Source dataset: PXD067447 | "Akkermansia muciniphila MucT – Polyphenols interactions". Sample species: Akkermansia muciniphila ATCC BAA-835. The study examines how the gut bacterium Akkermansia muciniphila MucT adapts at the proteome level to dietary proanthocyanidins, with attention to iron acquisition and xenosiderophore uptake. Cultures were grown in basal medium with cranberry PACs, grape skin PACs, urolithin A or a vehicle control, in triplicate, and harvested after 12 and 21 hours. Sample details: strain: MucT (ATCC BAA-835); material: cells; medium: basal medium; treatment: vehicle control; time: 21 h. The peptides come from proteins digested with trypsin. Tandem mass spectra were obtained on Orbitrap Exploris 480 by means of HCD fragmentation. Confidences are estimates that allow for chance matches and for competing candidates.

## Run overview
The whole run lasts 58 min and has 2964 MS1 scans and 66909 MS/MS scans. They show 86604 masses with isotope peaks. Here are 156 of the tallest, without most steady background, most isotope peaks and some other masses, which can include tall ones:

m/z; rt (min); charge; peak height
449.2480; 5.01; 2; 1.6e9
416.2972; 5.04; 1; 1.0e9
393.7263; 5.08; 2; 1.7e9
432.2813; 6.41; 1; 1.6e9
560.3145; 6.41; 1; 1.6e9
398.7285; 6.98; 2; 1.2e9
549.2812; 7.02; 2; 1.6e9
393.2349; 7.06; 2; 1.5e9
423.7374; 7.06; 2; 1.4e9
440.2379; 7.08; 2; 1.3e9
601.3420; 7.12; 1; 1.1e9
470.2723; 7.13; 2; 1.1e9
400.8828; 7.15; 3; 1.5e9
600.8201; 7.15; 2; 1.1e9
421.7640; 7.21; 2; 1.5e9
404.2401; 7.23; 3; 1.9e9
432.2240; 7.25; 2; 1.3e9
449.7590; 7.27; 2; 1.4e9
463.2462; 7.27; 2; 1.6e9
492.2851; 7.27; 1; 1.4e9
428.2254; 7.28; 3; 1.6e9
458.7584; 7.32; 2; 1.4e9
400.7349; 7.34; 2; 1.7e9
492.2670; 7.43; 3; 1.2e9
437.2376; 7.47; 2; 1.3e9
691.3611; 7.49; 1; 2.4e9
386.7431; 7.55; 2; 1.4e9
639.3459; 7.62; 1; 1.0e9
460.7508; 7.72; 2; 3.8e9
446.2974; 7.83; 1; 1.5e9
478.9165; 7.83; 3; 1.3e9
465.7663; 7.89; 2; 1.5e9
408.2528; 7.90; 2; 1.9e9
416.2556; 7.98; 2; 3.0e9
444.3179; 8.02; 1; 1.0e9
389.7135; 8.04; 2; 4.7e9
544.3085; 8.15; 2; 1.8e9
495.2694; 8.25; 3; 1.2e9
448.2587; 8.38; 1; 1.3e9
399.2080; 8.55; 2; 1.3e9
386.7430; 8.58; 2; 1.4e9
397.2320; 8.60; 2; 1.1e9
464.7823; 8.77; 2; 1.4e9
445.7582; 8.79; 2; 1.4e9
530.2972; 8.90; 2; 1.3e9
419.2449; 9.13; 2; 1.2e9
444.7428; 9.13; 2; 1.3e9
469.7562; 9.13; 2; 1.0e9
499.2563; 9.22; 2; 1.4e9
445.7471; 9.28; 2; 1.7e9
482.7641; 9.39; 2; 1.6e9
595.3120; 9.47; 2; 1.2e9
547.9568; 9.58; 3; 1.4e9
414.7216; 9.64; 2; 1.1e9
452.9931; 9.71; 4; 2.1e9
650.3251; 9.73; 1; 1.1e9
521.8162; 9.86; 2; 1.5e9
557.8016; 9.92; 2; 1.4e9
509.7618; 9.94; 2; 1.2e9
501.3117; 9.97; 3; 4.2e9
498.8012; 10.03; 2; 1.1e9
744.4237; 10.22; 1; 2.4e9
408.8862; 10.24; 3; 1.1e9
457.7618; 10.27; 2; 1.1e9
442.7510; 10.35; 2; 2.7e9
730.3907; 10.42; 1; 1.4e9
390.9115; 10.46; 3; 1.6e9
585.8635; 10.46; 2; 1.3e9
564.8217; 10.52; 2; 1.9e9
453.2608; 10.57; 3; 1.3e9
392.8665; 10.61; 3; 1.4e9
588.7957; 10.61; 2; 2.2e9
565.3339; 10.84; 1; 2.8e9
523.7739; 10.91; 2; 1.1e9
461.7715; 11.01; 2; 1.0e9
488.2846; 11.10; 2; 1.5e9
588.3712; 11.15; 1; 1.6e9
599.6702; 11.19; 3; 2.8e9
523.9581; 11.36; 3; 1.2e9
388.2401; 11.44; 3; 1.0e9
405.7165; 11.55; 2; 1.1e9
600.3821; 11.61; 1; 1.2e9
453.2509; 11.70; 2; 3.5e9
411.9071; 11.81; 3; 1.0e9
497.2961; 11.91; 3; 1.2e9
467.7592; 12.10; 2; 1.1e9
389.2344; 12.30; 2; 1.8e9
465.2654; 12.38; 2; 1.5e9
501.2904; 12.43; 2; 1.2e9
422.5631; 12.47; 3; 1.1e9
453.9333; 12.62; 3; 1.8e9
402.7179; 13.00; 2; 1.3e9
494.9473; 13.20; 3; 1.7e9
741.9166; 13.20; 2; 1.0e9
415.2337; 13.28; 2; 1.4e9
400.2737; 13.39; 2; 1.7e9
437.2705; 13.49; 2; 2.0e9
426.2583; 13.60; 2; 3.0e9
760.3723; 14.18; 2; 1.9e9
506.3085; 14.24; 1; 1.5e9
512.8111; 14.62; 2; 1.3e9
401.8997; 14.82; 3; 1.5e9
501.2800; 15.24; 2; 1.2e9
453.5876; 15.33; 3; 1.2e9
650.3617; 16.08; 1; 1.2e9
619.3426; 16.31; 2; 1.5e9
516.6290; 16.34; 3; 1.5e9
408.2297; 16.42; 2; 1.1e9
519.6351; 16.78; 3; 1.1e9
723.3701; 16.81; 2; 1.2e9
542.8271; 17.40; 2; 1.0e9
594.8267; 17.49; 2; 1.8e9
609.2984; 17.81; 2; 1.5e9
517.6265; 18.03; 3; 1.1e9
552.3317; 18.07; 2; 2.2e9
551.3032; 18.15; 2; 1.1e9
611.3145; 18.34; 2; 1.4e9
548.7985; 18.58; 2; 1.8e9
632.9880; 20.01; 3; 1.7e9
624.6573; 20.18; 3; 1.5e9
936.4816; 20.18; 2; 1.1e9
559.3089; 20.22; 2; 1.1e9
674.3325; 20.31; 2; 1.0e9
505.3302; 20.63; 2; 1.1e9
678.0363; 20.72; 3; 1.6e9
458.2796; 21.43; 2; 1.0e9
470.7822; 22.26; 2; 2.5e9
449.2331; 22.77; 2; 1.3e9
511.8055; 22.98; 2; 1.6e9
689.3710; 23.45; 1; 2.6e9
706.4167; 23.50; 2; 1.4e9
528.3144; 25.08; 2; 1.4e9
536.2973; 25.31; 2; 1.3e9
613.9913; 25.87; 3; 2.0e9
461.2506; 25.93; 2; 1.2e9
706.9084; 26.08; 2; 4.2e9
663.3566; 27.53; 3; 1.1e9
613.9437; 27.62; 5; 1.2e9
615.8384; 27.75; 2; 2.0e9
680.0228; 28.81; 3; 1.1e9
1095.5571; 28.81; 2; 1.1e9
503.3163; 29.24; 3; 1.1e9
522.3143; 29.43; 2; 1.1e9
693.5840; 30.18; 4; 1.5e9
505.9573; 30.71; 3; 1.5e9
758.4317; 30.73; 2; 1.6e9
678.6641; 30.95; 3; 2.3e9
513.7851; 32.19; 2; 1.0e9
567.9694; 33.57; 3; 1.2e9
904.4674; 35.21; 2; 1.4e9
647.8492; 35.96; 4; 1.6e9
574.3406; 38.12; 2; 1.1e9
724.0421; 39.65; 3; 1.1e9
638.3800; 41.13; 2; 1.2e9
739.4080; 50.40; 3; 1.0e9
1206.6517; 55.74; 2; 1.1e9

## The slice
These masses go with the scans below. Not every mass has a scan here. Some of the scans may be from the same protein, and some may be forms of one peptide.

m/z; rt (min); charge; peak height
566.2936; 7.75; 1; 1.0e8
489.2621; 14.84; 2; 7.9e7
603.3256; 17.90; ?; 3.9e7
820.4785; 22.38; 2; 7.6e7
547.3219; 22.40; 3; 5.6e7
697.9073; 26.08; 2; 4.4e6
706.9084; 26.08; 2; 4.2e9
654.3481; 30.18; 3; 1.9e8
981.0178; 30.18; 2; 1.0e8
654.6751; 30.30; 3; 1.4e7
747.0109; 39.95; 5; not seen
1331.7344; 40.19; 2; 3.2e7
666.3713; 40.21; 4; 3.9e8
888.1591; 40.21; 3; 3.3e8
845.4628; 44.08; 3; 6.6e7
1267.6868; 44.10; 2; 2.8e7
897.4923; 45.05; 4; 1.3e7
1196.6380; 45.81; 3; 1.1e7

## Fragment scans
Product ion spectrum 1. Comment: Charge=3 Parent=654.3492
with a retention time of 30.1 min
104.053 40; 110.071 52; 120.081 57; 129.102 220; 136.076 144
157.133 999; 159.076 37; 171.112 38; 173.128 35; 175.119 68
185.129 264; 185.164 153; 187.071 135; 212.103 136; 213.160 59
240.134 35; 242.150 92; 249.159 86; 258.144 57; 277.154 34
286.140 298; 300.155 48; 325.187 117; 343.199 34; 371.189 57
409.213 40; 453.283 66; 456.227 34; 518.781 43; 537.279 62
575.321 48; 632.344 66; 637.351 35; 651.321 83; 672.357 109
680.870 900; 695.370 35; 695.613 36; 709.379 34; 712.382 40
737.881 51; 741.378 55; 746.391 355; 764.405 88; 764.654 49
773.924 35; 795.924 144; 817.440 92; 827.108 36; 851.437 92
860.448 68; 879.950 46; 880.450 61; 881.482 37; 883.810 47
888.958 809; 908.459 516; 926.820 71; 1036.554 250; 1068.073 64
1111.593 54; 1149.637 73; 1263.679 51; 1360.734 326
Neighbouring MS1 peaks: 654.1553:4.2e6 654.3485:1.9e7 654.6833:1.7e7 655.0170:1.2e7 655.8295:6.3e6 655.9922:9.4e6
Interpreted peaks: 157.133 [a2]; 680.870 [y13^2+]; 888.958 [y17^2+]; 908.459 [y9]; 746.391 [y14^2+]; 1360.734 [y13]; 286.140 [internal GEV]; 185.129 [b2]; 1036.554 [y10]; 795.924 [y15^2+]; 212.103 [internal PN]; 187.071 [internal GE]; 325.187 [internal PNL]; 672.357 [y13-NH3^2+]; 851.437 [y8]; 242.150 [b3]; 764.405 [y7]; 651.321 [y6]; 1149.637 [y11]; 860.448 [y16^2+]; 175.119 [y1]; 632.344 [y12^2+]; 453.283 [internal PNLK]; 537.279 [y5]; 880.450 [y17-NH3^2+]; 371.189 [b4]; 258.144 [internal GSL]; 120.081 [imm(F)]; 1263.679 [y12]; 737.881 [y14-NH3^2+]; 575.321 [y11^2+]; 300.155 [internal IGE]; 879.950 [y17-H2O^2+]; 518.781 [y10^2+]; 104.053 [imm(M)]; 171.112 [internal IG]; 159.076 [internal AS]; 240.134 [internal GSL-H2O]; 456.227 [internal MPNL]; 343.199 [a4]
Leading candidate: AIGEVMPNLKGSLNGASFR - confident, 99%
Source protein: Glyceraldehyde-3-phosphate dehydrogenase (Amuc_1417, B2UKW7)

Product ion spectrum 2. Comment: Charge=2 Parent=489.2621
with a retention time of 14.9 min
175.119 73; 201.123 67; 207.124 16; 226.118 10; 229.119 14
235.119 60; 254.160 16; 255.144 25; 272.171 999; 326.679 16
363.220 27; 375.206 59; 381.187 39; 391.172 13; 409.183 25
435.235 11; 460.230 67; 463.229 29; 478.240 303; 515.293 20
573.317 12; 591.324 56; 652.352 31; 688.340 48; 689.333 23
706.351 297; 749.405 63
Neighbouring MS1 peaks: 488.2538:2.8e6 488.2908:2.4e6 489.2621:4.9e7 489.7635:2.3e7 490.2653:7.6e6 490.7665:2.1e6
Interpreted peaks: 272.171 [y2]; 478.240 [internal PHKD]; 706.351 [b6]; 175.119 [y1]; 201.123 [a2]; 749.405 [y6]; 235.119 [internal PH]; 375.206 [y6^2+]; 591.324 [b5]; 688.340 [b6-H2O]; 381.187 [internal HKD]; 652.352 [y5]; 463.229 [b4]; 255.144 [y2-NH3]; 515.293 [y4]; 254.160 [y2-H2O]; 207.124 [internal PH-CO]; 326.679 [y5^2+]; 229.119 [b2]; 573.317 [b5-H2O]; 435.235 [a4]
Leading candidate: DLPHKDPR - confident, 99%
Source protein: Glyceraldehyde-3-phosphate dehydrogenase (Amuc_1417, B2UKW7)

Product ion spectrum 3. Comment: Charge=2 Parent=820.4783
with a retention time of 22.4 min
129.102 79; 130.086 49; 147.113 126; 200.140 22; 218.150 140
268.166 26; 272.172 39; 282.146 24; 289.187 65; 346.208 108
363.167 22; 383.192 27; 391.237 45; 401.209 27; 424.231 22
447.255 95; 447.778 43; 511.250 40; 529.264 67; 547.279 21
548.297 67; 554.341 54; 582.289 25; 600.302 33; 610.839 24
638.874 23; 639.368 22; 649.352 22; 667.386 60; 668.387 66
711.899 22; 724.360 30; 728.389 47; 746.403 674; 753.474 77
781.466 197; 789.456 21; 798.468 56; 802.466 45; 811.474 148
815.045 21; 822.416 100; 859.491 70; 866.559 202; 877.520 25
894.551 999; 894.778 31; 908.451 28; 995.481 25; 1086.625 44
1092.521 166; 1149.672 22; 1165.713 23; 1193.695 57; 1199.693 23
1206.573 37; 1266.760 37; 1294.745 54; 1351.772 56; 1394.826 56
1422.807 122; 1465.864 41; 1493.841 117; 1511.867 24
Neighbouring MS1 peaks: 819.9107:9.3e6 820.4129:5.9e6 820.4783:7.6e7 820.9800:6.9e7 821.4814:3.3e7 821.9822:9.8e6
Interpreted peaks: 894.551 [b9]; 746.403 [y8]; 866.559 [a9]; 781.466 [b8]; 811.474 [p-H2O^2+]; 218.150 [y2]; 147.113 [y1]; 1422.807 [b15]; 1493.841 [b16]; 346.208 [y4]; 447.255 [y5]; 129.102 [y1-H2O]; 753.474 [a8]; 859.491 [y9]; 548.297 [y6]; 529.264 [internal PTTTGA]; 668.387 [b7]; 289.187 [y3]; 667.386 [b14-H2O^2+]; 1193.695 [b12]; 1351.772 [b14]; 1294.745 [b13]; 554.341 [b6]; 130.086 [y1-NH3]; 728.389 [y8-H2O]; 391.237 [b8^2+]; 1086.625 [y11]; 447.778 [b9^2+]; 877.520 [b9-NH3]; 638.874 [b13-H2O^2+]; 1199.693 [y12]; 639.368 [b13-NH3^2+]; 649.352 [y7]; 200.140 [y2-H2O]; 424.231 [b5-NH3]; 711.899 [b15^2+]
Leading candidate: ARAAAINIIPTTTGAAK - confident, 99%
Source protein: Glyceraldehyde-3-phosphate dehydrogenase (Amuc_1417, B2UKW7)
Another precursor seems to contribute: LATFNPSSPPPEEPR [z=2] - 272.172 [y2]; 724.360 [y6]; 908.451 [y8]; 995.481 [y9]; 1206.573 [y11]

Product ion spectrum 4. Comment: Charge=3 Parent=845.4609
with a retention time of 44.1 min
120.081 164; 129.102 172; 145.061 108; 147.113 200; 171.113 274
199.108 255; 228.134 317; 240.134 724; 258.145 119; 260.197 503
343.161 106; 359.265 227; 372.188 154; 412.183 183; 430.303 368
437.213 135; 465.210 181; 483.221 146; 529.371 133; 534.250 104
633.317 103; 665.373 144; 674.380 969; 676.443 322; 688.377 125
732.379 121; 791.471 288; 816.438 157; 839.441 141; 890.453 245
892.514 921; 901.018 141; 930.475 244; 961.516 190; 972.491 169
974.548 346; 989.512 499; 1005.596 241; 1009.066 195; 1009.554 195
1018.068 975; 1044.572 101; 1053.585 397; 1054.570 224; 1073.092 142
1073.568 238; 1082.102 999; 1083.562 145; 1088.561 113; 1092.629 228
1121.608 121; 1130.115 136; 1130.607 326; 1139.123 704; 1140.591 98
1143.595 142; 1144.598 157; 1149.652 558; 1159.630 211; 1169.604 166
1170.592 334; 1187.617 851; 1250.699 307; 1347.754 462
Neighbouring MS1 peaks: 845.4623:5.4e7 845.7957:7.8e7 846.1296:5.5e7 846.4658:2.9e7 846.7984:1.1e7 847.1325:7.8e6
Interpreted peaks: 1082.102 [y21^2+]; 1018.068 [y19^2+]; 674.380 [y13^2+]; 892.514 [y8]; 1187.617 [b12]; 240.134 [b3-H2O]; 1139.123 [y22^2+]; 1149.652 [y11]; 260.197 [y2]; 989.512 [b10]; 1347.754 [y13]; 1053.585 [y20^2+]; 430.303 [y4]; 974.548 [y18^2+]; 1170.592 [b12-NH3]; 1130.607 [y22-NH3^2+]; 676.443 [y6]; 228.134 [internal LN]; 1250.699 [y12]; 791.471 [y7]; 171.113 [internal VA]; 199.108 [internal PT]; 890.453 [b9]; 1005.596 [y9]; 1092.629 [y10]; 359.265 [y3]; 1159.630 [a12]; 147.113 [y1]; 1009.554 [y19-NH3^2+]; 1009.066 [y19-H2O^2+]; 961.516 [a10]; 412.183 [b5-NH3]; 129.102 [y1-H2O]; 972.491 [b10-NH3]; 1169.604 [b12-H2O]; 120.081 [imm(F)]; 372.188 [b4]; 483.221 [b6-NH3]; 665.373 [y13-H2O^2+]; 1073.092 [y21-H2O^2+]; 901.018 [y17^2+]; 1130.115 [y22-H2O^2+]; 437.213 [b9-NH3^2+]; 529.371 [y5]; 258.145 [b3]; 1088.561 [b22^2+]; 145.061 [b2]; 343.161 [internal PTGS]; 1044.572 [y20-H2O^2+]
Leading candidate: GSLNGASFRVPTPTGSLTDFVAVLK - confident, 99%
Source protein: Glyceraldehyde-3-phosphate dehydrogenase (Amuc_1417, B2UKW7)

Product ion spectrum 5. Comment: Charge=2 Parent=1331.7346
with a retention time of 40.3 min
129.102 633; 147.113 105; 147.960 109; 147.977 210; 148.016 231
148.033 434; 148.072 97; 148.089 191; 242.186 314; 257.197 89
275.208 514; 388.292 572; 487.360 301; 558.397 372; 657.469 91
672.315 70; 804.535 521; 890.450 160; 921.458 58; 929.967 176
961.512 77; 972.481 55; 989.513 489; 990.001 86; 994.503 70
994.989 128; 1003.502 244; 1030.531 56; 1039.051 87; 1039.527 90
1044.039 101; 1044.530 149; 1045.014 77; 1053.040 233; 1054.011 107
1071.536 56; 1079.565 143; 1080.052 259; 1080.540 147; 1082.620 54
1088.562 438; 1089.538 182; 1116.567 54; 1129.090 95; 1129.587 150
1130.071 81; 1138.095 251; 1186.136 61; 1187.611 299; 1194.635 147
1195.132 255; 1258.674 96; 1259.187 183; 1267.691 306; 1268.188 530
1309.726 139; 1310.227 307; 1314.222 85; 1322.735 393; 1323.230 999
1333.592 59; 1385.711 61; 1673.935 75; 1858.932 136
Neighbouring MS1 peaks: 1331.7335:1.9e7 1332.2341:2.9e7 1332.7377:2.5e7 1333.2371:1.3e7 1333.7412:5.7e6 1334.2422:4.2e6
Relative to scan 4, the neutral mass is about 128.09 Da heavier. Recurring here: that scan's b9, b10, b12, b22^2+ and y1. Moved by the same mass: that scan's y2 to 388.292 (y3 here), y3 to 487.360 (y4 here), y4 to 558.397 (y5 here), y5 to 657.469 (y6 here), y6 to 804.535 (y7 here).
Interpreted peaks: 1323.230 [p-NH3^2+]; 129.102 [y1-H2O]; 388.292 [y3]; 804.535 [y7]; 275.208 [y2]; 989.513 [b10]; 1088.562 [b22^2+]; 1322.735 [p-H2O^2+]; 558.397 [y5]; 242.186 [internal LK]; 487.360 [y4]; 1187.611 [b12]; 1080.052 [b22-NH3^2+]; 1195.132 [b24^2+ isotope]; 1138.095 [b23^2+]; 1003.502 [b20^2+]; 1053.040 [b21^2+]; 1259.187 [b25^2+ isotope]; 929.967 [b19^2+]; 890.450 [b9]; 1129.587 [b23-NH3^2+]; 1044.530 [b21-NH3^2+]; 1194.635 [b24^2+]; 1079.565 [b22-H2O^2+]; 1858.932 [b19]; 994.989 [b20-NH3^2+]; 147.113 [y1]; 1044.039 [b21-H2O^2+]; 1258.674 [b25^2+]; 1129.090 [b23-H2O^2+]; 657.469 [y6]; 257.197 [y2-H2O]; 1673.935 [y16]; 994.503 [b20-H2O^2+]; 1385.711 [b14]; 1186.136 [b24-NH3^2+]; 921.458 [b19-NH3^2+]; 972.481 [b10-NH3]
Leading candidate: GSLNGASFRVPTPTGSLTDFVAVLKK - fairly confident, 90%
Source protein: Glyceraldehyde-3-phosphate dehydrogenase (Amuc_1417, B2UKW7)

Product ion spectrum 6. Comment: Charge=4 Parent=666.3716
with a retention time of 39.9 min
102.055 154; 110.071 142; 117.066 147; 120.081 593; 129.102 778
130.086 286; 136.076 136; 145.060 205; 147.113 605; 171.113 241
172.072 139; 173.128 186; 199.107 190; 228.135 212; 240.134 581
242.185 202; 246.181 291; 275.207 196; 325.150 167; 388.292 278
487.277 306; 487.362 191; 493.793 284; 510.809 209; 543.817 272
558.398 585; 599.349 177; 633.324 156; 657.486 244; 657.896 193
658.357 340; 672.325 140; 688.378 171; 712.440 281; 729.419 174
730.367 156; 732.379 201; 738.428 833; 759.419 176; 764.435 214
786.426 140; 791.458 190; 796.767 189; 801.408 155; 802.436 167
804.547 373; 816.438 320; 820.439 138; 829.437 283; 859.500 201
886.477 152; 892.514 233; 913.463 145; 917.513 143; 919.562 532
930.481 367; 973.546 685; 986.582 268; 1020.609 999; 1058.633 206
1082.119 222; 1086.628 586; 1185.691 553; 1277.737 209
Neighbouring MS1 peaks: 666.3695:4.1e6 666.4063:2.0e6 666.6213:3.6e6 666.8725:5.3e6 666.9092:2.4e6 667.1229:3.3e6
Same neutral mass as scan 5, at another charge and at about the same time. Recurring here: that scan's y1, y2, y3, y4, y5 and y7.
Interpreted peaks: 1020.609 [y9]; 738.428 [y14^2+]; 129.102 [y1-H2O]; 147.113 [y1]; 120.081 [imm(F)]; 558.398 [y5]; 240.134 [b3-H2O]; 919.562 [y8]; 804.547 [y7]; 130.086 [y1-NH3]; 388.292 [y3]; 171.113 [internal VA]; 1082.119 [y20^2+]; 764.435 [y22^3+]; 228.135 [internal LN]; 1277.737 [y12]; 510.809 [y9^2+]; 145.060 [b2]; 242.185 [internal LK]; 275.207 [y2]; 487.362 [y4]; 199.107 [internal PT]; 729.419 [y14-H2O^2+]; 802.436 [y23^3+]; 117.066 [a2]; 172.072 [internal NG]
Leading candidate: GSLNGASFRVPTPTGSLTDFVAVLKK - confident, 99%
Source protein: Glyceraldehyde-3-phosphate dehydrogenase (Amuc_1417, B2UKW7)
Another precursor seems to contribute: SRLLEIFNLVK [z=2] - 246.181 [y2]; 599.349 [b5]; 712.440 [b6]; 859.500 [b7]; 973.546 [b8]; 1086.628 [b9]

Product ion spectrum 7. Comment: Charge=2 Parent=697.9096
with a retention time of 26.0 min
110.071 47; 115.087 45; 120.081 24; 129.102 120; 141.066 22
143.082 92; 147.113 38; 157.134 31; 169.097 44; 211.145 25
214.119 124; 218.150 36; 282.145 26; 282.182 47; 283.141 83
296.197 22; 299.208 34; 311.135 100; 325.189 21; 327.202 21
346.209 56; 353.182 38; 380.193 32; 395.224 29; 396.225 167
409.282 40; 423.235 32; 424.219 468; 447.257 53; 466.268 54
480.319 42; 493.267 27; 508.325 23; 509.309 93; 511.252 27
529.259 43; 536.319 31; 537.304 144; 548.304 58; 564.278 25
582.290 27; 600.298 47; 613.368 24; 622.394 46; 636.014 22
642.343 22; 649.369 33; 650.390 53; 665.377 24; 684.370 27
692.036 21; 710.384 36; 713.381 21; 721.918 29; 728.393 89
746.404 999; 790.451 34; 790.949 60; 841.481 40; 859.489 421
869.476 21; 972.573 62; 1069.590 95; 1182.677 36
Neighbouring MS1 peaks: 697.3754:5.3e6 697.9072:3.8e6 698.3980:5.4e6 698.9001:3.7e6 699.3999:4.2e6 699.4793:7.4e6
Interpreted peaks: none
Leading candidate: unassigned

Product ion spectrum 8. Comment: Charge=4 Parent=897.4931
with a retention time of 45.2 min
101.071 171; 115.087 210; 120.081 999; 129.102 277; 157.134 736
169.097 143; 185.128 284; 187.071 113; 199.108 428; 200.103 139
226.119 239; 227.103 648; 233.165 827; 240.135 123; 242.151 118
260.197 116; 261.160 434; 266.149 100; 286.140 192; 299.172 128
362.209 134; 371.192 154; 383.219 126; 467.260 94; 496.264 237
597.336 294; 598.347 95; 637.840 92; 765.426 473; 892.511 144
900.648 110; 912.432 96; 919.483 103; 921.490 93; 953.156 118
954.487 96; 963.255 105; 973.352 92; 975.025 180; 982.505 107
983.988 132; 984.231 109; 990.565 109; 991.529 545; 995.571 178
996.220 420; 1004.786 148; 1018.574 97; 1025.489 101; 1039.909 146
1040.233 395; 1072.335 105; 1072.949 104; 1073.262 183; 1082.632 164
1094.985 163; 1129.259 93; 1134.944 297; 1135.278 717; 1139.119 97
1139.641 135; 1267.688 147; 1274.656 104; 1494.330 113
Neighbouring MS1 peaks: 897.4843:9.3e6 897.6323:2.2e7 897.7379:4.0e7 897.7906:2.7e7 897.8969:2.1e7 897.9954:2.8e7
Against scan 4, the neutral mass is about 1052.58 Da heavier. Recurring here: scan 4's y2, y8 and y22^2+.
Interpreted peaks: 120.081 [imm(F)]; 157.134 [a2]; 1135.278 [y33^3+ isotope]; 996.220 [y29^3+]; 1134.944 [y33^3+]; 597.336 [internal PNLKGS]; 185.128 [b2]; 129.102 [y1-H2O]; 286.140 [internal GEV]; 371.192 [b4]; 1267.688 [y25^2+]; 1039.909 [y30^3+]; 892.511 [y8]; 242.151 [b3]; 260.197 [y2]; 1139.119 [y22^2+]
Leading candidate: AIGEVMPNLKGSLNGASFRVPTPTGSLTDFVAVLK - fairly confident, 90%
Source protein: Glyceraldehyde-3-phosphate dehydrogenase (Amuc_1417, B2UKW7)

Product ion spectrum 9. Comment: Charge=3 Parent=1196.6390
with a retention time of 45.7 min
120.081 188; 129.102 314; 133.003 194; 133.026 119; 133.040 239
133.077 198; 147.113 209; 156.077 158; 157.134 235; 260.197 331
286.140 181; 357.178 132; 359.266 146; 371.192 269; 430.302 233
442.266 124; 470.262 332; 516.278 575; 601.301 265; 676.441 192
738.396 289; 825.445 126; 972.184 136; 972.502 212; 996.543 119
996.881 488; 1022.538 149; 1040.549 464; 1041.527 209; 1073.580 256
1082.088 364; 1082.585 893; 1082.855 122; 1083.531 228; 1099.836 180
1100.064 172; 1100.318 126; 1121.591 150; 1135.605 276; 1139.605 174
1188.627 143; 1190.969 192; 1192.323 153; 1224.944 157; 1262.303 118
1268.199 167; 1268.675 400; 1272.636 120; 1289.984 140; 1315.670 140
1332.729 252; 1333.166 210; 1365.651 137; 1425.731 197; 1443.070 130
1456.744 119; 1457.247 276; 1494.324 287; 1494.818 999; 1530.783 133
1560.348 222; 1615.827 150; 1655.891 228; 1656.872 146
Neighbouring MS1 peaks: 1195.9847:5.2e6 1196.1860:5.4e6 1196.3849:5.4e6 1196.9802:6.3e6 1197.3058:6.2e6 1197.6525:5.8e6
Against scan 8, the neutral mass is about 0.95 Da heavier. Shared peaks include that scan's b4 and y2. Moved by the same mass, divided by the ion's charge: scan 8's y22^2+ to 1139.605.
Interpreted peaks: 1082.585 [y21^2+ isotope]; 1082.088 [y21^2+]; 470.262 [b5]; 260.197 [y2]; 129.102 [y1-H2O]; 1494.324 [y29^2+]; 1457.247 [b29^2+ isotope]; 371.192 [b4]; 601.301 [b6]; 1073.580 [y21-NH3^2+]; 157.134 [a2]; 430.302 [y4]; 972.502 [b19^2+]; 147.113 [y1]; 1425.731 [b14]; 1190.969 [p-NH3^3+]; 676.441 [y6]; 120.081 [imm(F)]; 286.140 [internal GEV]; 1139.605 [y22^2+]; 359.266 [y3]; 357.178 [internal LN[+0.9840]GA]; 442.266 [a5]; 1456.744 [b29^2+]
Leading candidate: AIGEVMPNLKGSLN[+0.9840]GASFRVPTPTGSLTDFVAVLK - fairly confident, 90%
Source protein: Glyceraldehyde-3-phosphate dehydrogenase (Amuc_1417, B2UKW7)

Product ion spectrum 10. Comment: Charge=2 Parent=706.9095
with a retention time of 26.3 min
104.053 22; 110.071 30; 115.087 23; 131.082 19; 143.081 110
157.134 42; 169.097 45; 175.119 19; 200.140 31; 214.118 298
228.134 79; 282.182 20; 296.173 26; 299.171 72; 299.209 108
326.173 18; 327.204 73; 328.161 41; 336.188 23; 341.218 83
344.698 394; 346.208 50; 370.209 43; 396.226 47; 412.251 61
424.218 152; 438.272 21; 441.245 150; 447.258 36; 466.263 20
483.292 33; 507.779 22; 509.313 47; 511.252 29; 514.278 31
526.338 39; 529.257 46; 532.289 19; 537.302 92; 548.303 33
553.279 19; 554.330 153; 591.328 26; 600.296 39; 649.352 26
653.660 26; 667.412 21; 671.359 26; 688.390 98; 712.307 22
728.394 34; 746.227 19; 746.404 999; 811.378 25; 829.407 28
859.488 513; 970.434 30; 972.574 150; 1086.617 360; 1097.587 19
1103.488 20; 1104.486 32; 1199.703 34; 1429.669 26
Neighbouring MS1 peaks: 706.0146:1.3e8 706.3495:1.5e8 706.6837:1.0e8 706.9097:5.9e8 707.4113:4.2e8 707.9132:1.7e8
Relative to scan 3, the neutral mass is about 227.14 Da lighter. Recurring here: that scan's y4, y5, y6, y7, y8, y9, y11 and y12. Shifted by that mass: that scan's b6 to 327.204 (b4 here), b7 to 441.245 (b5 here), b8 to 554.330 (b6 here), b9 to 667.412 (b7 here).
Interpreted peaks: 746.404 [y8]; 859.488 [y9]; 1086.617 [y11]; 214.118 [b3]; 554.330 [b6]; 424.218 [b5-NH3]; 972.574 [y10]; 441.245 [b5]; 143.081 [b2]; 299.209 [a4]; 537.302 [b6-NH3]; 341.218 [internal INI]; 228.134 [internal IN]; 327.204 [b4]; 299.171 [internal AIN]; 346.208 [y4]; 370.209 [internal AAIN]; 526.338 [a6]; 447.258 [y5]; 1199.703 [y12]; 728.394 [y8-H2O]; 548.303 [y6]; 200.140 [y2-H2O]; 649.352 [y7]; 115.087 [a2]; 667.412 [b7]; 438.272 [internal NIIP]
Leading candidate: AAAINIIPTTTGAAK - confident, 99%
Source protein: Glyceraldehyde-3-phosphate dehydrogenase (Amuc_1417, B2UKW7)
Another precursor seems to contribute: SAMGLHDVYEPLDPPYRR [z=3] - 175.119 [y1]; 688.390 [y5]; 712.307 [b7]; 811.378 [b8]; 1103.488 [b10]

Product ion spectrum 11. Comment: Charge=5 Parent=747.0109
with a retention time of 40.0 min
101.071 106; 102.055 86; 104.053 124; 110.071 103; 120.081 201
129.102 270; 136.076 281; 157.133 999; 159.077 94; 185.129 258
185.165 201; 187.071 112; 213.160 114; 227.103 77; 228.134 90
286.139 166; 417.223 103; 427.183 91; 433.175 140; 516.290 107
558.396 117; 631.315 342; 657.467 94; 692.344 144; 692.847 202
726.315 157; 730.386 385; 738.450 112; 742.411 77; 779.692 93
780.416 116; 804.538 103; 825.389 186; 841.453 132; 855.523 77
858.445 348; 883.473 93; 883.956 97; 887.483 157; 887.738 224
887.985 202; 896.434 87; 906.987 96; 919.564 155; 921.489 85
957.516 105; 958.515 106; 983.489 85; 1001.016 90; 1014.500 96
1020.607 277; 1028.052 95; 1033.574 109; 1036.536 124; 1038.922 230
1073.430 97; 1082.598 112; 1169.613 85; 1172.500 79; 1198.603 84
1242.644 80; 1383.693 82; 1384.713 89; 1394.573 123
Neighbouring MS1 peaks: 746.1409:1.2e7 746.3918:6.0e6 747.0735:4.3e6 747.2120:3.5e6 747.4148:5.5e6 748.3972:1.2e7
Against scan 6, the neutral mass is about 1068.56 Da heavier. The peaks in common include scan 6's y5, y7, y8 and y9.
Interpreted peaks: 157.133 [a2]; 1020.607 [y9]; 129.102 [y1-H2O]; 185.129 [b2]; 1038.922 [y30^3+]; 120.081 [imm(F)]; 286.139 [internal GEV]; 919.564 [y8]; 433.175 [internal GEVM[+15.9949]]; 104.053 [imm(M)]; 558.396 [y5]; 804.538 [y7]; 657.467 [y6]; 102.055 [imm(E)]
Leading candidate: AIGEVM[+15.9949]PNLKGSLNGASFRVPTPTGSLTDFVAVLKK - tentative, 60%
Source protein: Glyceraldehyde-3-phosphate dehydrogenase (Amuc_1417, B2UKW7), if the peptide is right
Another precursor seems to contribute: LVSIISELPEAEVQVDVNQR [z=3] - 213.160 [b2]; 417.223 [y3]; 516.290 [y4]; 631.315 [y5]; 730.386 [y6]; 855.523 [b8]; 858.445 [y7]; 957.516 [y8]; 1383.693 [y12]

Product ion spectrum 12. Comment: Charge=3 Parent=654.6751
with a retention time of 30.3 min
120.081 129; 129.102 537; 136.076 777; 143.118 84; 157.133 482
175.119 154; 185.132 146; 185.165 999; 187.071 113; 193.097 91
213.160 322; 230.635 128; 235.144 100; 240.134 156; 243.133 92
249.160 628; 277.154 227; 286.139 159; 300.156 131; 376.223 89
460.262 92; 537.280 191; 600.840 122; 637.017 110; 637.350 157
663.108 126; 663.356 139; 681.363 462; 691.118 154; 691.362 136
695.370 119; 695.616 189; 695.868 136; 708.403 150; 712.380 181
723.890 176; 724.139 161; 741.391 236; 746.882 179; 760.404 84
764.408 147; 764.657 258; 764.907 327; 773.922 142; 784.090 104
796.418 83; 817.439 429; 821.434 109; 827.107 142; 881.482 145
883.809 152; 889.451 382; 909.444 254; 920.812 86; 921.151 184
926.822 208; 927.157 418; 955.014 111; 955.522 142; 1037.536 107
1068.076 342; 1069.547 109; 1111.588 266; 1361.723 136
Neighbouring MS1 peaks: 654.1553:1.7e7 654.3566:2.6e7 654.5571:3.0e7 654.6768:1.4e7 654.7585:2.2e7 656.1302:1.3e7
Interpreted peaks: 157.133 [a2]; 681.363 [y13^2+]; 889.451 [y17^2+]; 909.444 [y9]; 537.280 [y5]; 746.882 [y14^2+]; 175.119 [y1]; 185.132 [b2]; 1361.723 [y13]; 120.081 [imm(F)]; 1037.536 [y10]; 796.418 [y15^2+]
Leading candidate: AIGEVMPNLKGSLN[+0.9840]GASFR - doubtful, 35%
Source protein: Glyceraldehyde-3-phosphate dehydrogenase (Amuc_1417, B2UKW7), if the peptide is right

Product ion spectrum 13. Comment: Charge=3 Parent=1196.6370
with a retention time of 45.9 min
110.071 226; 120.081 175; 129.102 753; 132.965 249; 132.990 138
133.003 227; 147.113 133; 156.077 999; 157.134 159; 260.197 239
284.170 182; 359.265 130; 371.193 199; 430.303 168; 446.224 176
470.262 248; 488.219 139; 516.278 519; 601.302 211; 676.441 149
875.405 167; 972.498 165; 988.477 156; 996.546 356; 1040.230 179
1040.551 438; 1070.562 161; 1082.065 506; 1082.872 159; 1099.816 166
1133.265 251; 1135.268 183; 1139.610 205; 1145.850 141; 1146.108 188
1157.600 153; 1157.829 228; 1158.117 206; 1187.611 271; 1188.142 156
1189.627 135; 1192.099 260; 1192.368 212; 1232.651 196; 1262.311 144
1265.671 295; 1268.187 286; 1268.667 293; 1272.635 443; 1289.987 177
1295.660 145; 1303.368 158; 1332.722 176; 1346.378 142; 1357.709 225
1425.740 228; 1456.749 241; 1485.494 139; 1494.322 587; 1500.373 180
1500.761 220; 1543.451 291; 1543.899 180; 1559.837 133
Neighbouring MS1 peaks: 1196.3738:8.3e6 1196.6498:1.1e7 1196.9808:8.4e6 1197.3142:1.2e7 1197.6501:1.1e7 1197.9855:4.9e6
The same precursor as scan 9 and at about the same time. Shared peaks include scan 9's b29^2+, y1, y2, y3, y4, y6, y22^2+ and y29^2+.
Interpreted peaks: 129.102 [y1-H2O]; 1494.322 [y29^2+]; 1268.187 [y25^2+]; 470.262 [b5]; 1456.749 [b29^2+]; 260.197 [y2]; 1425.740 [b14]; 601.302 [b6]; 1139.610 [y22^2+]; 371.193 [b4]; 1135.268 [y33^3+]; 120.081 [imm(F)]; 430.303 [y4]; 972.498 [b19^2+]; 1070.562 [b21^2+]; 157.134 [a2]; 676.441 [y6]; 147.113 [y1]; 1559.837 [y30^2+]; 359.265 [y3]
Leading candidate: AIGEVMPNLKGSLN[+0.9840]GASFRVPTPTGSLTDFVAVLK - fairly confident, 85%
Source protein: Glyceraldehyde-3-phosphate dehydrogenase (Amuc_1417, B2UKW7)

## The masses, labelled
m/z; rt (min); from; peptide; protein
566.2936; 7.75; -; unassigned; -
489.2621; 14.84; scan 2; DLPHKDPR; Glyceraldehyde-3-phosphate dehydrogenase (B2UKW7)
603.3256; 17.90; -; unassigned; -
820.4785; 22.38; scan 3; ARAAAINIIPTTTGAAK; Glyceraldehyde-3-phosphate dehydrogenase (B2UKW7)
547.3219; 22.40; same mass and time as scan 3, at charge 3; ARAAAINIIPTTTGAAK; Glyceraldehyde-3-phosphate dehydrogenase (B2UKW7)
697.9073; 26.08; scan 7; unassigned; -
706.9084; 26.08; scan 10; AAAINIIPTTTGAAK; Glyceraldehyde-3-phosphate dehydrogenase (B2UKW7)
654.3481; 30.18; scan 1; AIGEVMPNLKGSLNGASFR; Glyceraldehyde-3-phosphate dehydrogenase (B2UKW7)
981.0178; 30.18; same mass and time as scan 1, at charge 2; AIGEVMPNLKGSLNGASFR; Glyceraldehyde-3-phosphate dehydrogenase (B2UKW7)
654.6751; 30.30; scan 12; AIGEVMPNLKGSLN[+0.9840]GASFR (only a guess); Glyceraldehyde-3-phosphate dehydrogenase (B2UKW7), if the peptide is right
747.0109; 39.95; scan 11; AIGEVM[+15.9949]PNLKGSLNGASFRVPTPTGSLTDFVAVLKK (uncertain); Glyceraldehyde-3-phosphate dehydrogenase (B2UKW7), if the peptide is right
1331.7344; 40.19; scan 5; GSLNGASFRVPTPTGSLTDFVAVLKK; Glyceraldehyde-3-phosphate dehydrogenase (B2UKW7)
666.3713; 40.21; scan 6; GSLNGASFRVPTPTGSLTDFVAVLKK; Glyceraldehyde-3-phosphate dehydrogenase (B2UKW7)
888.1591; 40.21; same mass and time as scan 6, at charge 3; GSLNGASFRVPTPTGSLTDFVAVLKK; Glyceraldehyde-3-phosphate dehydrogenase (B2UKW7)
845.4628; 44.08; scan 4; GSLNGASFRVPTPTGSLTDFVAVLK; Glyceraldehyde-3-phosphate dehydrogenase (B2UKW7)
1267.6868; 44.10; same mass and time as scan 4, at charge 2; GSLNGASFRVPTPTGSLTDFVAVLK; Glyceraldehyde-3-phosphate dehydrogenase (B2UKW7)
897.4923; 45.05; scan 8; AIGEVMPNLKGSLNGASFRVPTPTGSLTDFVAVLK; Glyceraldehyde-3-phosphate dehydrogenase (B2UKW7)
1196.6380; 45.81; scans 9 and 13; AIGEVMPNLKGSLN[+0.9840]GASFRVPTPTGSLTDFVAVLK; Glyceraldehyde-3-phosphate dehydrogenase (B2UKW7)

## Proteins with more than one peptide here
- Scans 1, 2, 3, 4, 5, 6, 8, 9, 10 and 13: 7 peptides of Glyceraldehyde-3-phosphate dehydrogenase (Amuc_1417, B2UKW7). These scans cover residues 188-195 and 197-249 of its 341 residues. Scans 11 and 12 may belong here too.